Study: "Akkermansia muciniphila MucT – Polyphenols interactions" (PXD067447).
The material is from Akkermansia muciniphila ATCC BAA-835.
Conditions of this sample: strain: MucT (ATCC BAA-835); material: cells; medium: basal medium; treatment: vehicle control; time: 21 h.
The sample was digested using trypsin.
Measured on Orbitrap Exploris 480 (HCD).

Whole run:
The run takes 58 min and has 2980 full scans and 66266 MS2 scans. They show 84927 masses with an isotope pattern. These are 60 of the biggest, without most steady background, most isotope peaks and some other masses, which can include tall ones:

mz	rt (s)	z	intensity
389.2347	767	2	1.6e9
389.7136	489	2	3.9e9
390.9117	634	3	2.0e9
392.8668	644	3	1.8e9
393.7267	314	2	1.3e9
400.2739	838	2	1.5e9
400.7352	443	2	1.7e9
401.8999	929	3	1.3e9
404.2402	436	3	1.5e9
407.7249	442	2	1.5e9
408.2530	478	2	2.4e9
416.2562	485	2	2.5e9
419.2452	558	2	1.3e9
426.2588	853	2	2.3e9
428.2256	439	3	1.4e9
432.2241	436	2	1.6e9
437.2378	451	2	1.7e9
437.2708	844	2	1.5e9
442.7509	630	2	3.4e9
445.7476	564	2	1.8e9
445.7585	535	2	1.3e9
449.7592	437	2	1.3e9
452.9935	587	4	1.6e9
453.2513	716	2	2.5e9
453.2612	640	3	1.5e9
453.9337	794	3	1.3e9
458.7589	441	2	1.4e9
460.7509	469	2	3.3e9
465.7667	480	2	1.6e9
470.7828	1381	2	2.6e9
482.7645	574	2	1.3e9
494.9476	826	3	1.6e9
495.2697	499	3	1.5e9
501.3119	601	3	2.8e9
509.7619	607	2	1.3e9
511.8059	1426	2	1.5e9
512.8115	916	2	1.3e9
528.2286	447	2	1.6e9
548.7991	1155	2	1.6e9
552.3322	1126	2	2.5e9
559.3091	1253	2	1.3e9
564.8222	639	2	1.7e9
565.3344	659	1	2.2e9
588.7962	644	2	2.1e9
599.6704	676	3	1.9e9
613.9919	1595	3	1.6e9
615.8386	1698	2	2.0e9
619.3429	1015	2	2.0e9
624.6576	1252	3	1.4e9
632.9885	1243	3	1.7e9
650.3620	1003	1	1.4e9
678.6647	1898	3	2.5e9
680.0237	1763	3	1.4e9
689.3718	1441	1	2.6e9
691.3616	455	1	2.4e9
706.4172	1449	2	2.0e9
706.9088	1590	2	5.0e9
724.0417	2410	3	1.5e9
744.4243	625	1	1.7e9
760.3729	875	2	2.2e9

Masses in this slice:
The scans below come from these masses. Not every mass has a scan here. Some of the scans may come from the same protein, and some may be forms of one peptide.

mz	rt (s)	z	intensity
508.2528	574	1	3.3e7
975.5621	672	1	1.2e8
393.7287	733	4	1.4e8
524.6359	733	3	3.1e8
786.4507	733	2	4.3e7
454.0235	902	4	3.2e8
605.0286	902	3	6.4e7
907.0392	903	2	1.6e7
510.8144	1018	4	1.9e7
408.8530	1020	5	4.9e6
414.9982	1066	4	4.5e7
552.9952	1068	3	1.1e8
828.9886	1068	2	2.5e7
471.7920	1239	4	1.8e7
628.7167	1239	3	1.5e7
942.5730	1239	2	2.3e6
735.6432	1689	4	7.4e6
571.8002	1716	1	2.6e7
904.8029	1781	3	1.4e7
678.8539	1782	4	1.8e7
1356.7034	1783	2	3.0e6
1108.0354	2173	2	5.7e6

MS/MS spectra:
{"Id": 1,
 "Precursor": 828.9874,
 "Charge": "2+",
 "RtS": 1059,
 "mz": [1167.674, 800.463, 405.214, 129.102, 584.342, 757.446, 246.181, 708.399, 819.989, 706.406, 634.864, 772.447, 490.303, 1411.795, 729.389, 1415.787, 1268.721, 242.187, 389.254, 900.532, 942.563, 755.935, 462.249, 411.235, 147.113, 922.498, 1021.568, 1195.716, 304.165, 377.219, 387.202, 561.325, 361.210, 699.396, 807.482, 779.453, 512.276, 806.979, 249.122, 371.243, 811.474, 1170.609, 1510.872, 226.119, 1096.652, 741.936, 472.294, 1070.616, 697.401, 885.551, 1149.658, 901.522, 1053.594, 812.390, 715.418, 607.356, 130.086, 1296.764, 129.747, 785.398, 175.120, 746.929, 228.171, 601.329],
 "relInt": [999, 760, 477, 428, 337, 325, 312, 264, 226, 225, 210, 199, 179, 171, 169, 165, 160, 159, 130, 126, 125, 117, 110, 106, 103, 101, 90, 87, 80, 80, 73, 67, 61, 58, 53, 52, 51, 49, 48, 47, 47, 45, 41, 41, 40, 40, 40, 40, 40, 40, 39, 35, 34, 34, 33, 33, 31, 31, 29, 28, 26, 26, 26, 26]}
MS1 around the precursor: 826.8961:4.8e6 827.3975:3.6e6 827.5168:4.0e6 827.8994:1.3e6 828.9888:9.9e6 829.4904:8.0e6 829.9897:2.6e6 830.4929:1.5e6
Assigned peaks:
- y1-H2O, 129.102
- y1-NH3, 130.086
- y1, 147.113
- int. PQ, 226.119
- y2-H2O, 228.171
- b2, 242.187
- y2, 246.181
- int. FT, 249.122
- y3, 361.210
- b3-H2O, 371.243
- int. KFT, 377.219
- b3, 389.254
- int. PQGK, 411.235
- b4-H2O, 472.294
- b4, 490.303
- y5, 561.325
- y11++, 584.342
- int. PQGKPV, 607.356
- y12++, 634.864
- b6-H2O, 697.401
- y13-H2O++, 699.396
- b13++, 706.406
- y13++, 708.399
- b6, 715.418
- b14-H2O++, 746.929
- b14++, 755.935
- y7, 757.446
- precursor-H2O++, 819.989
- b8, 900.532
- y9, 942.563
- y10-NH3, 1053.594
- y10, 1070.616
- b10, 1096.652
- y11-H2O, 1149.658
- y11, 1167.674
- b11, 1195.716
- y12, 1268.721
- b12, 1296.764
- b13, 1411.795
- y13, 1415.787
- b14, 1510.872
Peptide matches:
  IKFTPQGKPVVTDVK: 0.99
Protein: Small ribosomal subunit protein uS8 (rpsH, B2UQM4)

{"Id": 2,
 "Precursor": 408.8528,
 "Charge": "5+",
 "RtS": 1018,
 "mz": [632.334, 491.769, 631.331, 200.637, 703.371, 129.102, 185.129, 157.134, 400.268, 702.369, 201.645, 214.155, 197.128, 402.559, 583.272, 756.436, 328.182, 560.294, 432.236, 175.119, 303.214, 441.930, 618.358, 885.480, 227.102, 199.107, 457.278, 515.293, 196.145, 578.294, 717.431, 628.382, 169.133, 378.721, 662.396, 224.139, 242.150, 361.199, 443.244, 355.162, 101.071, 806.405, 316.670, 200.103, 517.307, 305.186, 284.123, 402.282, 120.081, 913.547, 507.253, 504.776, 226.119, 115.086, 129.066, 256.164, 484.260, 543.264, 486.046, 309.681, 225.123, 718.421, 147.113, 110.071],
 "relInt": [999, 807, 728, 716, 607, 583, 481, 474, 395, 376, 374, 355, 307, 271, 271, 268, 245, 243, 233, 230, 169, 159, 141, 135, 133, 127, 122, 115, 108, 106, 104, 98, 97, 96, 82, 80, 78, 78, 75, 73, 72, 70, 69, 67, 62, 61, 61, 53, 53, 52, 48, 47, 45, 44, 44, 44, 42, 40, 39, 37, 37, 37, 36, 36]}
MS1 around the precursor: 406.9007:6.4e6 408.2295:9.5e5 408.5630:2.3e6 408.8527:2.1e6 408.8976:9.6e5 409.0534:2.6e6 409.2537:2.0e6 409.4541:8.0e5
Assigned peaks:
- imm. Q, 101.071
- imm. F, 120.081
- y1, 175.119
- y3++, 201.645
- y2, 303.214
- y8+++, 305.186
- y5++, 309.681
- y3, 402.282
- y12+++, 441.930
- y8++, 457.278
- y4, 517.307
- y5, 618.358
- y12++, 662.396
- y6, 717.431
- y8, 913.547
Peptide matches:
  VKIKFTPQGKPVVTDVKR: 0.90
Protein: Small ribosomal subunit protein uS8 (rpsH, B2UQM4)
Likely also present: LAAQAWR (2+, m/z 408.23): b2 185.129, b3 256.164, y2 361.199, y3 432.236, y4 560.294, y5 631.331, y6 702.369

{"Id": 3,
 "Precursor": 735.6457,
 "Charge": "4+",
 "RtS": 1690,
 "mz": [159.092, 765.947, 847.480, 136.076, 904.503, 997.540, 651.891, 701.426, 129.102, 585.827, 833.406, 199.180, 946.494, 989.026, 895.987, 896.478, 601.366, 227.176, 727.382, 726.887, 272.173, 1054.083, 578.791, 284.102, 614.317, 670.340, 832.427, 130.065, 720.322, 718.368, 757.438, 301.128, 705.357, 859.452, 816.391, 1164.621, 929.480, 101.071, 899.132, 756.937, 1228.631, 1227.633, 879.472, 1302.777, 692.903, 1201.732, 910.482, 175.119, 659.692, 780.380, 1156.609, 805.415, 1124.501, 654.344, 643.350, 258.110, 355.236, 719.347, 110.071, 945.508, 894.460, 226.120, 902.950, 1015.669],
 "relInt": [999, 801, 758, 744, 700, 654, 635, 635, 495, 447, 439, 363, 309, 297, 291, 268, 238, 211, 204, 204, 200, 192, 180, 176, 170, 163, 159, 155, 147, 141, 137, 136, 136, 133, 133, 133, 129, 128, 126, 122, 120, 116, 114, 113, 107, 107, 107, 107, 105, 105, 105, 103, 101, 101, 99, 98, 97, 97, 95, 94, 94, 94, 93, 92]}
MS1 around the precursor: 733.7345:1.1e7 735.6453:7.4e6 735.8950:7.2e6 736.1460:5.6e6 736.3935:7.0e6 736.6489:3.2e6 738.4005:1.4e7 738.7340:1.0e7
Assigned peaks:
- imm. Q, 101.071
- y1-H2O, 129.102
- imm. Y, 136.076
- imm. W, 159.092
- a2, 199.180
- b2, 227.176
- int. QE, 258.110
- int. WN, 301.128
- b3, 355.236
- y11++, 601.366
- y12++, 651.891
- b6, 670.340
- y13++, 701.426
- y14-H2O++, 756.937
- y14-NH3++, 757.438
- y14++, 765.947
- a7, 805.415
- b7, 833.406
- y15++, 847.480
- y16-NH3++, 895.987
- y16++, 904.503
- b8, 946.494
- y17-NH3++, 989.026
- y17++, 997.540
- y9, 1015.669
- y18++, 1054.083
- y11, 1201.732
- y12, 1302.777
Peptide matches:
  ILQEEGYIWNYEVTGEGSKKQIKVK: 0.99
Protein: Small ribosomal subunit protein uS8 (rpsH, B2UQM4)

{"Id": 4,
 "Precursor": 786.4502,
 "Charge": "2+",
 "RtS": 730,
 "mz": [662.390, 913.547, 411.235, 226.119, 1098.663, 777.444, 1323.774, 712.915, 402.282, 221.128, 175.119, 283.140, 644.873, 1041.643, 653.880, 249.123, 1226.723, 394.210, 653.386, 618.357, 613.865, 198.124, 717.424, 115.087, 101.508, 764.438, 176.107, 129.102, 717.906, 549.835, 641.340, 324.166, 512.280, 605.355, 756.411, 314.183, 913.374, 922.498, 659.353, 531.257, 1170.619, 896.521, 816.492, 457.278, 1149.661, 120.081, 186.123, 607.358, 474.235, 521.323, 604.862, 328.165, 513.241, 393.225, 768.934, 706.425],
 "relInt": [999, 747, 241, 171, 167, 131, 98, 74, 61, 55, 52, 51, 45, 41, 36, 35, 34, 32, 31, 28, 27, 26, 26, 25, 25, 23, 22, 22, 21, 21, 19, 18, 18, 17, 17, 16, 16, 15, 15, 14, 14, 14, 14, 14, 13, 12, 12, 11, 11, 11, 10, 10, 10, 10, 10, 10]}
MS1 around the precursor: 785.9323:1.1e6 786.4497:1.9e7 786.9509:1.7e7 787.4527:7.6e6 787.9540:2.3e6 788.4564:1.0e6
Relative to scan 2, this peptide measures about 468.34 Da lighter. The peaks in common include scan 2's y1, y3, y5, y6, y8, y8++ and y12++.
Assigned peaks:
- imm. F, 120.081
- y1, 175.119
- int. GK, 186.123
- int. PQ-CO, 198.124
- a2, 221.128
- int. PQ, 226.119
- b2, 249.123
- int. PQG, 283.140
- int. QGK, 314.183
- b3-H2O, 328.165
- y3, 402.282
- int. PQGK, 411.235
- y8++, 457.278
- b4, 474.235
- b5-H2O, 513.241
- y9++, 521.323
- b5, 531.257
- y10++, 549.835
- y11-H2O++, 604.862
- y11-NH3++, 605.355
- int. PQGKPV, 607.358
- y11++, 613.865
- y5, 618.357
- b6-H2O, 641.340
- y12-H2O++, 653.386
- y12-NH3++, 653.880
- b6, 659.353
- y12++, 662.390
- y13++, 712.915
- y6, 717.424
- b7, 756.411
- precursor-H2O++, 777.444
- y7, 816.492
- y8-NH3, 896.521
- y8, 913.547
- y9, 1041.643
- y10, 1098.663
- b11, 1170.619
- y11, 1226.723
- y12, 1323.774
Peptide matches:
  FTPQGKPVVTDVKR: 0.99
Protein: Small ribosomal subunit protein uS8 (rpsH, B2UQM4)

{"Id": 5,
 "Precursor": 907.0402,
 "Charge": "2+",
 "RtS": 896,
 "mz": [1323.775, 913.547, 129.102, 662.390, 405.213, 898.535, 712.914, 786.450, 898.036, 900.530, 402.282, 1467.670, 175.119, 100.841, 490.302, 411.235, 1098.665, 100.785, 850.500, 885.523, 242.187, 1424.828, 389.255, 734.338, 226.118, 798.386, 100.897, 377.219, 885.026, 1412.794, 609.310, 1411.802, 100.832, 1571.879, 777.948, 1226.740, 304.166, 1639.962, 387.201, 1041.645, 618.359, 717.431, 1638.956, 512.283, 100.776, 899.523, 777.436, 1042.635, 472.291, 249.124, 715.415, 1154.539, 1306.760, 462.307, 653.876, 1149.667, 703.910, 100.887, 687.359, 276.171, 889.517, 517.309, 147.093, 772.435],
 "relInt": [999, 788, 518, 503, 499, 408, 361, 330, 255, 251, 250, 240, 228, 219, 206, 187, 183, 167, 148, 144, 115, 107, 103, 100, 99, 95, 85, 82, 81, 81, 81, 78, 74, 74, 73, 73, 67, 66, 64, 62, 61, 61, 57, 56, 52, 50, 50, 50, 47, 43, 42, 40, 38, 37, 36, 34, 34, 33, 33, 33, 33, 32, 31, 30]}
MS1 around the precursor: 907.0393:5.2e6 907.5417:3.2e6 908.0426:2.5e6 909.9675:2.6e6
Relative to scan 1, the neutral mass is about 156.11 Da heavier. Recurring here: scan 1's b2, b3, b4, b6, b8 and b13. Moved by the same mass: that scan's y2 to 402.282 (y3 here), y3 to 517.309 (y4 here), y5 to 717.431 (y6 here), y7 to 913.547 (y8 here), y9 to 1098.665 (y10 here).
Assigned peaks:
- y1, 175.119
- int. PQ, 226.118
- b2, 242.187
- int. FT, 249.124
- int. KF, 276.171
- int. KFT, 377.219
- b3, 389.255
- y3, 402.282
- int. PQGK, 411.235
- a4, 462.307
- b4-H2O, 472.291
- b4, 490.302
- y4, 517.309
- y5, 618.359
- y12-NH3++, 653.876
- y12++, 662.390
- y13-H2O++, 703.910
- y13++, 712.914
- b6, 715.415
- y6, 717.431
- b7, 772.435
- y14-H2O++, 777.436
- y14++, 786.450
- y15++, 850.500
- precursor-H2O++, 898.036
- precursor-NH3++, 898.535
- b8, 900.530
- y8, 913.547
- y9, 1041.645
- y10, 1098.665
- y12-NH3, 1306.760
- y12, 1323.775
- b13, 1411.802
- b13 isotope, 1412.794
- y13, 1424.828
- y14, 1571.879
- b15, 1638.956
- b15 isotope, 1639.962
Peptide matches:
  IKFTPQGKPVVTDVKR: 0.99
Protein: Small ribosomal subunit protein uS8 (rpsH, B2UQM4)

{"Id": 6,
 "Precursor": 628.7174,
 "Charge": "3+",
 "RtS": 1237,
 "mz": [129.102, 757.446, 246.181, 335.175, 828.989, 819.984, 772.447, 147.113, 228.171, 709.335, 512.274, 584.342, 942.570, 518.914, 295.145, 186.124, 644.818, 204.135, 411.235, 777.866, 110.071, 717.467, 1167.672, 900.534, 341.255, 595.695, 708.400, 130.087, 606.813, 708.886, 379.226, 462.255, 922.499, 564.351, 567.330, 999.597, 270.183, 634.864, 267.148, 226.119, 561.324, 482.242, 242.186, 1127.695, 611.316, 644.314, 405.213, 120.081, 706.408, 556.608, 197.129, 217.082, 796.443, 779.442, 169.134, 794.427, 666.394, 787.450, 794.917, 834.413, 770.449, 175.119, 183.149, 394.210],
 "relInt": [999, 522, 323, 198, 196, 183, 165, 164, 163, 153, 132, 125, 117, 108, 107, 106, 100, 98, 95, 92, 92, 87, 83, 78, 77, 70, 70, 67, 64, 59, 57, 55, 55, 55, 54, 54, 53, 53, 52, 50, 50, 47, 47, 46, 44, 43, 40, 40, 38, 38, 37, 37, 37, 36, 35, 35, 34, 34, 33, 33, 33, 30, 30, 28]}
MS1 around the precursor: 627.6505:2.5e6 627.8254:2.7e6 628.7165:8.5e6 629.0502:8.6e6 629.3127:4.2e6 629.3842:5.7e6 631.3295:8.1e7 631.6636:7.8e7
Relative to scan 2, the neutral mass is about 156.10 Da lighter. Moved by the same mass: scan 2's y2 to 147.113 (y1 here), y3 to 246.181 (y2 here), y5 to 462.255 (y4 here), y6 to 561.324 (y5 here), y8 to 757.446 (y7 here).
Assigned peaks:
- imm. F, 120.081
- y1-H2O, 129.102
- y1-NH3, 130.087
- y1, 147.113
- int. PV-CO, 169.134
- int. GK, 186.124
- int. PV, 197.129
- int. TD, 217.082
- int. PQ, 226.119
- b2, 228.171
- int. KI, 242.186
- y2, 246.181
- b3, 341.255
- y7++, 379.226
- int. PQGK, 411.235
- y4, 462.255
- int. PVVTD, 512.274
- y5, 561.324
- b10++, 564.351
- y11++, 584.342
- y16+++, 595.695
- y12++, 634.864
- y13++, 708.400
- b6, 717.467
- y7, 757.446
- y14++, 772.447
- b15++, 819.984
- y15++, 828.989
- b8, 942.570
- b9, 999.597
- b10, 1127.695
- y11, 1167.672
Peptide matches:
  VKIKFTPQGKPVVTDVK: 0.99
Protein: Small ribosomal subunit protein uS8 (rpsH, B2UQM4)

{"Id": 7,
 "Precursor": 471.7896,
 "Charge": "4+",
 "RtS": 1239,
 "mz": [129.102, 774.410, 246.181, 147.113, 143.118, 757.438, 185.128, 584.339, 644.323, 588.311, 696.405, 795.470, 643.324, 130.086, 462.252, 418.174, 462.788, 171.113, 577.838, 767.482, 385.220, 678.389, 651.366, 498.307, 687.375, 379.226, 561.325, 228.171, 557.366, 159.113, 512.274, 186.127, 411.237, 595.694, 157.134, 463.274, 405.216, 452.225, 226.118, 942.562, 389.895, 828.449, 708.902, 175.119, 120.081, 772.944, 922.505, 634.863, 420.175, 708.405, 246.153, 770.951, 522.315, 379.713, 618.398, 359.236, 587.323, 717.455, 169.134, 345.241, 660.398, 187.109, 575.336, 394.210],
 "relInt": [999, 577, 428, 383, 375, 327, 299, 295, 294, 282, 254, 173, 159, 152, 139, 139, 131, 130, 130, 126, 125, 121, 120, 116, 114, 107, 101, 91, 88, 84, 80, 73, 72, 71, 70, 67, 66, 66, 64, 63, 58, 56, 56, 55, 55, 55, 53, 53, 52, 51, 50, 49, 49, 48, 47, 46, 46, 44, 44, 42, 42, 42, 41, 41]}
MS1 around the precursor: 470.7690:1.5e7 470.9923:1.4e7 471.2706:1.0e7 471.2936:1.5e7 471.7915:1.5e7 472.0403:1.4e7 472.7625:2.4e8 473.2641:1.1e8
Same neutral mass as scan 6, at another charge and at about the same time. Shared peaks include that scan's y4, y5, y7, y7++, y11++, y12++, y13++ and y16+++.
Assigned peaks:
- imm. F, 120.081
- y1-H2O, 129.102
- y1-NH3, 130.086
- y1, 147.113
- b2, 228.171
- y2, 246.181
- b6++, 359.236
- y7++, 379.226
- y11+++, 389.895
- int. PQGK, 411.237
- y4, 462.252
- b8-H2O++, 462.788
- b8-NH3++, 463.274
- int. PVVTD, 512.274
- y5, 561.325
- y11-H2O++, 575.336
- y11++, 584.339
- y16+++, 595.694
- y12++, 634.863
- y6, 660.398
- y13++, 708.405
- y13++ isotope, 708.902
- b6, 717.455
- y7, 757.438
- b8, 942.562
Peptide matches:
  VKIKFTPQGKPVVTDVK: 0.99
Protein: Small ribosomal subunit protein uS8 (rpsH, B2UQM4)
Likely also present: RLDLPTVK (2+, m/z 471.29): b3 385.220, y5 557.366, b6 696.405, b7 795.470

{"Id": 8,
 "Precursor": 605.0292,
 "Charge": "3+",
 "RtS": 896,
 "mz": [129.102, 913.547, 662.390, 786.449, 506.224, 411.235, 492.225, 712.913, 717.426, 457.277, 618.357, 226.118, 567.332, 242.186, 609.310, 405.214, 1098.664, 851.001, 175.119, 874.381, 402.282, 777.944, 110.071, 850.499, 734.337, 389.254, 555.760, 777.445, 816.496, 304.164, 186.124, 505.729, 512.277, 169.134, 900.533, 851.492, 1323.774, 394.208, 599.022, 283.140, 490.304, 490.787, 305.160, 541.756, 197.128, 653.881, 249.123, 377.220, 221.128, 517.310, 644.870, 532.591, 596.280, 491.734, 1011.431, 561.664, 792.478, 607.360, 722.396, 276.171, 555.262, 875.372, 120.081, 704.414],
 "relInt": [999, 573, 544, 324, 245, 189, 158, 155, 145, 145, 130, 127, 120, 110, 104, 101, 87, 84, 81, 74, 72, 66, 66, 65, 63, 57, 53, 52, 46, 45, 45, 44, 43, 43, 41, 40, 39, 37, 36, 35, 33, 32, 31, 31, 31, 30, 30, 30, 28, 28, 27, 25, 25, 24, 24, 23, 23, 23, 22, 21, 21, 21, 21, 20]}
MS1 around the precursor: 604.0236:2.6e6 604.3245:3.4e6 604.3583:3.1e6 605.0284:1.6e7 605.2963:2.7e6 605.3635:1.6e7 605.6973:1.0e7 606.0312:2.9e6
Same neutral mass as scan 5, at another charge and at about the same time. Shared peaks include that scan's y6, y8, y10, y12, y12++, y13++, y14++ and y15++.
Assigned peaks:
- imm. F, 120.081
- int. PV-CO, 169.134
- y1, 175.119
- b3-H2O++, 186.124
- int. PV, 197.128
- int. FT-CO, 221.128
- int. PQ, 226.118
- b2, 242.186
- int. FT, 249.123
- int. KF, 276.171
- int. PQG, 283.140
- int. KFT, 377.220
- b3, 389.254
- y3, 402.282
- int. PQGK, 411.235
- y8++, 457.277
- b4, 490.304
- b9-NH3++, 490.787
- y4, 517.310
- y15+++, 567.332
- precursor-H2O+++, 599.022
- int. PQGKPV, 607.360
- y5, 618.357
- y12-NH3++, 653.881
- y12++, 662.390
- y13++, 712.913
- y6, 717.426
- y14-H2O++, 777.445
- y14-H2O++ isotope, 777.944
- y14++, 786.449
- y7, 816.496
- y15++, 850.499
- y15++ isotope, 851.001
- b8, 900.533
- y8, 913.547
- y10, 1098.664
- y12, 1323.774
Peptide matches:
  IKFTPQGKPVVTDVKR: 0.99
Protein: Small ribosomal subunit protein uS8 (rpsH, B2UQM4)

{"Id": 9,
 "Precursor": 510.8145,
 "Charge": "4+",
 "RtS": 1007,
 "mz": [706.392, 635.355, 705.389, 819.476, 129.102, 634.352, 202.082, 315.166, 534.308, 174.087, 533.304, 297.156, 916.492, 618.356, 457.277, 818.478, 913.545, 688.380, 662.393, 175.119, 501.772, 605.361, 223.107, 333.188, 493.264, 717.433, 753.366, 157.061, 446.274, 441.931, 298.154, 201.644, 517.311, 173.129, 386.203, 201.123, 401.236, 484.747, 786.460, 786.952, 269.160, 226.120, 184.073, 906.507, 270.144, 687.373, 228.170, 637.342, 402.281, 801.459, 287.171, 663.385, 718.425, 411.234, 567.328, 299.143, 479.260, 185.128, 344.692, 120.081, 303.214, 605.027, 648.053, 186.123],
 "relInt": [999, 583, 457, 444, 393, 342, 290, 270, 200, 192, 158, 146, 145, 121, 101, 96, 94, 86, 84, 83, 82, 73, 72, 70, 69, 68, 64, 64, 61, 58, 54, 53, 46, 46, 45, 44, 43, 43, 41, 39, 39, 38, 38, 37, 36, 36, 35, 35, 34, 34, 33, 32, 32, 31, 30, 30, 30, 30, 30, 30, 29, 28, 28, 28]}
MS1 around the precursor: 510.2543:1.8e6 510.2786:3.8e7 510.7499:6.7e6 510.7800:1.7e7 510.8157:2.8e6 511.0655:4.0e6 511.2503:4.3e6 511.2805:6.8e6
The same neutral mass as scan 2, in a different charge state and at about the same time. Recurring here: scan 2's y3++, y4, y5, y6, y8, y8++, y12++ and y12+++.
Assigned peaks:
- imm. F, 120.081
- y1, 175.119
- y3++, 201.644
- b2, 228.170
- y2, 303.214
- y3, 402.281
- y12+++, 441.931
- y8++, 457.277
- y4, 517.311
- y15+++, 567.328
- y16+++, 605.027
- y11-NH3++, 605.361
- y5, 618.356
- y12++, 662.393
- y6, 717.433
- y14++, 786.460
- y8, 913.545
Peptide matches:
  VKIKFTPQGKPVVTDVKR: 0.90
Protein: Small ribosomal subunit protein uS8 (rpsH, B2UQM4)
Likely also present: NSLATSISAR (2+, m/z 510.28): b2 202.082, b3 315.166, y3 333.188, b4 386.203, y4 446.274, y5 533.304, y6 634.352, y7 705.389, y8 818.478

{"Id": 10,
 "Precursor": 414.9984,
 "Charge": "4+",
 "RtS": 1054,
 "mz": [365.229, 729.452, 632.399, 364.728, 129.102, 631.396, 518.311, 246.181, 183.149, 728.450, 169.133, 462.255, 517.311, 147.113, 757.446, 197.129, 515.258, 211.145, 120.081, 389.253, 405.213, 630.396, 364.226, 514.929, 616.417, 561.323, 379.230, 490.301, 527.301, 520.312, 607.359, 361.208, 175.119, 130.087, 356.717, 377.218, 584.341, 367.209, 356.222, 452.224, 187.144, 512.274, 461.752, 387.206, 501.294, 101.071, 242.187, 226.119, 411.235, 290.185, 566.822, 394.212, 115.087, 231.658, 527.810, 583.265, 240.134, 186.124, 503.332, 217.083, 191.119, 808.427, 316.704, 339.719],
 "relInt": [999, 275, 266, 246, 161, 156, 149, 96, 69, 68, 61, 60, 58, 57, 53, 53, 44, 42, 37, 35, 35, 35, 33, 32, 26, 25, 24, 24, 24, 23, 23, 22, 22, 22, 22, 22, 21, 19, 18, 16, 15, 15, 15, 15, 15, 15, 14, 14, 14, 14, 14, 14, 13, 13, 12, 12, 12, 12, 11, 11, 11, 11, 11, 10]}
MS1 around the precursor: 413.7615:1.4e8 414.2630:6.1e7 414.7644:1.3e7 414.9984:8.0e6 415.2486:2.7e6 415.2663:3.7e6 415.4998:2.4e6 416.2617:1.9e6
The same neutral mass as scan 1, at another charge and at about the same time. The peaks in common include scan 1's b3, b4, y1, y2, y3, y5, y7 and y11++.
Assigned peaks:
- imm. Q, 101.071
- imm. F, 120.081
- y1-H2O, 129.102
- y1-NH3, 130.087
- y1, 147.113
- b3-H2O++, 186.124
- b2, 242.187
- y2, 246.181
- y3, 361.208
- y7++, 379.230
- b3, 389.253
- y4, 462.255
- b4, 490.301
- y10-NH3++, 527.301
- y5, 561.323
- y11++, 584.341
- y7, 757.446
Peptide matches:
  IKFTPQGKPVVTDVK: 0.90
Protein: Small ribosomal subunit protein uS8 (rpsH, B2UQM4)

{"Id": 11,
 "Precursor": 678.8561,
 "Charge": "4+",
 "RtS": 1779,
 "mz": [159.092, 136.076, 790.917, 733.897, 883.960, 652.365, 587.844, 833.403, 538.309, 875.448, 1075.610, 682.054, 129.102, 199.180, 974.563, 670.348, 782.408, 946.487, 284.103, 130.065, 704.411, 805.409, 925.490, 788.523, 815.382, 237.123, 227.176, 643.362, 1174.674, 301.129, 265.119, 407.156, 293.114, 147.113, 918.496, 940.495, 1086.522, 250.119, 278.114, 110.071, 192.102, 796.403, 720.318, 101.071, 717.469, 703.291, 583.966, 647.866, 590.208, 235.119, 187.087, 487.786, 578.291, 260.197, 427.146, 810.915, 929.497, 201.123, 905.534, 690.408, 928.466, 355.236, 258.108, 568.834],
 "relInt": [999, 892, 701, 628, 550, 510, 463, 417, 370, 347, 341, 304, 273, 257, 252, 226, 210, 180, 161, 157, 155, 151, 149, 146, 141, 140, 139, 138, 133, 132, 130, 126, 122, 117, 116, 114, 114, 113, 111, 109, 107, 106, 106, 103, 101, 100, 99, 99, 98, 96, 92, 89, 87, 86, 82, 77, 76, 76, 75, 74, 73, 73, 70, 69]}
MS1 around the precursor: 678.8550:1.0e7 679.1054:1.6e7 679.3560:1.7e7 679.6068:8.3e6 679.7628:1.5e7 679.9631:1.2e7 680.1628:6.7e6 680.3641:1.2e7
Relative to scan 3, the neutral mass is about 227.16 Da lighter. The peaks in common include that scan's b2, b3, b7 and b8. Moved by the same mass, divided by the ion's charge: that scan's y11 to 974.563 (y9 here), y11++ to 487.786 (y9++ here), y12 to 1075.610 (y10 here), y12++ to 538.309 (y10++ here), y13++ to 587.844 (y11++ here).
Assigned peaks:
- imm. Q, 101.071
- y1-H2O, 129.102
- imm. Y, 136.076
- y1, 147.113
- imm. W, 159.092
- a2, 199.180
- int. VT, 201.123
- b2, 227.176
- int. NY-CO, 250.119
- int. QE, 258.108
- y2, 260.197
- int. YE-CO, 265.119
- int. NY, 278.114
- int. YE, 293.114
- int. WN, 301.129
- b3, 355.236
- int. NYE, 407.156
- y9++, 487.786
- y10++, 538.309
- y11++, 587.844
- y12-H2O++, 643.362
- y12++, 652.365
- y13++, 733.897
- y14-NH3++, 782.408
- y14++, 790.917
- a7, 805.409
- b7, 833.403
- y15-NH3++, 875.448
- y15++, 883.960
- a8, 918.496
- y16++, 940.495
- b8, 946.487
- y9, 974.563
- y10, 1075.610
- y11, 1174.674
Peptide matches:
  ILQEEGYIWNYEVTGEGSKKQIK: 0.99
Protein: Small ribosomal subunit protein uS8 (rpsH, B2UQM4)

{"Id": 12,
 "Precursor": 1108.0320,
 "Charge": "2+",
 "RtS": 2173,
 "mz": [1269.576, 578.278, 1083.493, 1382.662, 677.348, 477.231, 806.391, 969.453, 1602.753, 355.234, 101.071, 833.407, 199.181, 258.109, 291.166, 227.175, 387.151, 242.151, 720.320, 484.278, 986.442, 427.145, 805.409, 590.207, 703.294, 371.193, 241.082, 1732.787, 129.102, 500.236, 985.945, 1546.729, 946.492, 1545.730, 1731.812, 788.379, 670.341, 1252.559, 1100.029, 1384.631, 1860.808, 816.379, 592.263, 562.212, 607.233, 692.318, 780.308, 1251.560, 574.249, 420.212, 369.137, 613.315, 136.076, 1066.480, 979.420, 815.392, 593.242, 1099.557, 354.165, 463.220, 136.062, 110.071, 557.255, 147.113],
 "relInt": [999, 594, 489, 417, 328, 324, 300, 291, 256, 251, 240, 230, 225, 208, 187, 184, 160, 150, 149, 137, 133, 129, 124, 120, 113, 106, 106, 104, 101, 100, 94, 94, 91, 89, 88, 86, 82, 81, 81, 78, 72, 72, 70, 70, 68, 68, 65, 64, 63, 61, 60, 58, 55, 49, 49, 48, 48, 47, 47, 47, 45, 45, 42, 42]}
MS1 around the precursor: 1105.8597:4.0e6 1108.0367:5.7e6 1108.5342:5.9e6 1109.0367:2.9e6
Relative to scan 11, this peptide measures about 497.35 Da lighter. Shared peaks include that scan's b2, b3, b7, b8 and y1. Shifted by that mass: scan 11's y10 to 578.278 (y6 here).
Assigned peaks:
- imm. Q, 101.071
- y1-H2O, 129.102
- imm. Y, 136.076
- y1, 147.113
- a2, 199.181
- b2, 227.175
- int. LQ, 242.151
- int. QE, 258.109
- y3, 291.166
- b3, 355.234
- int. LQE, 371.193
- int. QEE, 387.151
- y4, 420.212
- int. EGYI, 463.220
- y5, 477.231
- b4, 484.278
- int. LQEE, 500.236
- y6, 578.278
- b5, 613.315
- b6, 670.341
- y7, 677.348
- y8-H2O, 788.379
- a7, 805.409
- y8, 806.391
- b7-H2O, 815.392
- b7-NH3, 816.379
- b7, 833.407
- b8, 946.492
- y9, 969.453
- y17-H2O++, 985.945
- y17-NH3++, 986.442
- y10-NH3, 1066.480
- y10, 1083.493
- y11-H2O, 1251.560
- y11-NH3, 1252.559
- y11, 1269.576
- y12, 1382.662
- y13, 1545.730
- y13 isotope, 1546.729
- y14, 1602.753
- y16, 1860.808
Peptide matches:
  ILQEEGYIWNYEVTGEGSK: 0.99
Protein: Small ribosomal subunit protein uS8 (rpsH, B2UQM4)

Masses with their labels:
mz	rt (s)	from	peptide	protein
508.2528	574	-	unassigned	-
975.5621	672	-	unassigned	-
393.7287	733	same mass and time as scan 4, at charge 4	FTPQGKPVVTDVKR	rpsH
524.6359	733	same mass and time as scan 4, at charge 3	FTPQGKPVVTDVKR	rpsH
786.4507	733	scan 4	FTPQGKPVVTDVKR	rpsH
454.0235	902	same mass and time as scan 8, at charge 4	IKFTPQGKPVVTDVKR	rpsH
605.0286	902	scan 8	IKFTPQGKPVVTDVKR	rpsH
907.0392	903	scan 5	IKFTPQGKPVVTDVKR	rpsH
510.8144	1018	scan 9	VKIKFTPQGKPVVTDVKR	rpsH
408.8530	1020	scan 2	VKIKFTPQGKPVVTDVKR	rpsH
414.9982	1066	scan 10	IKFTPQGKPVVTDVK	rpsH
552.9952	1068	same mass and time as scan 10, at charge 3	IKFTPQGKPVVTDVK	rpsH
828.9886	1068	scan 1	IKFTPQGKPVVTDVK	rpsH
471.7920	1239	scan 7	VKIKFTPQGKPVVTDVK	rpsH
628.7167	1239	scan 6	VKIKFTPQGKPVVTDVK	rpsH
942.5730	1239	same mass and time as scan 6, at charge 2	VKIKFTPQGKPVVTDVK	rpsH
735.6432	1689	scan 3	ILQEEGYIWNYEVTGEGSKKQIKVK	rpsH
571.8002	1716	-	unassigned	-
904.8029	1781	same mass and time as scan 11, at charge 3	ILQEEGYIWNYEVTGEGSKKQIK	rpsH
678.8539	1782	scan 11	ILQEEGYIWNYEVTGEGSKKQIK	rpsH
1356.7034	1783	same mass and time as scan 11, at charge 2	ILQEEGYIWNYEVTGEGSKKQIK	rpsH
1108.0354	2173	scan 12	ILQEEGYIWNYEVTGEGSK	rpsH

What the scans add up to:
- Scans 1, 2, 3, 4, 5, 6, 7, 8, 9, 10, 11 and 12: 8 peptides of Small ribosomal subunit protein uS8 (rpsH, B2UQM4). These scans cover residues 40-80 of its 133 residues.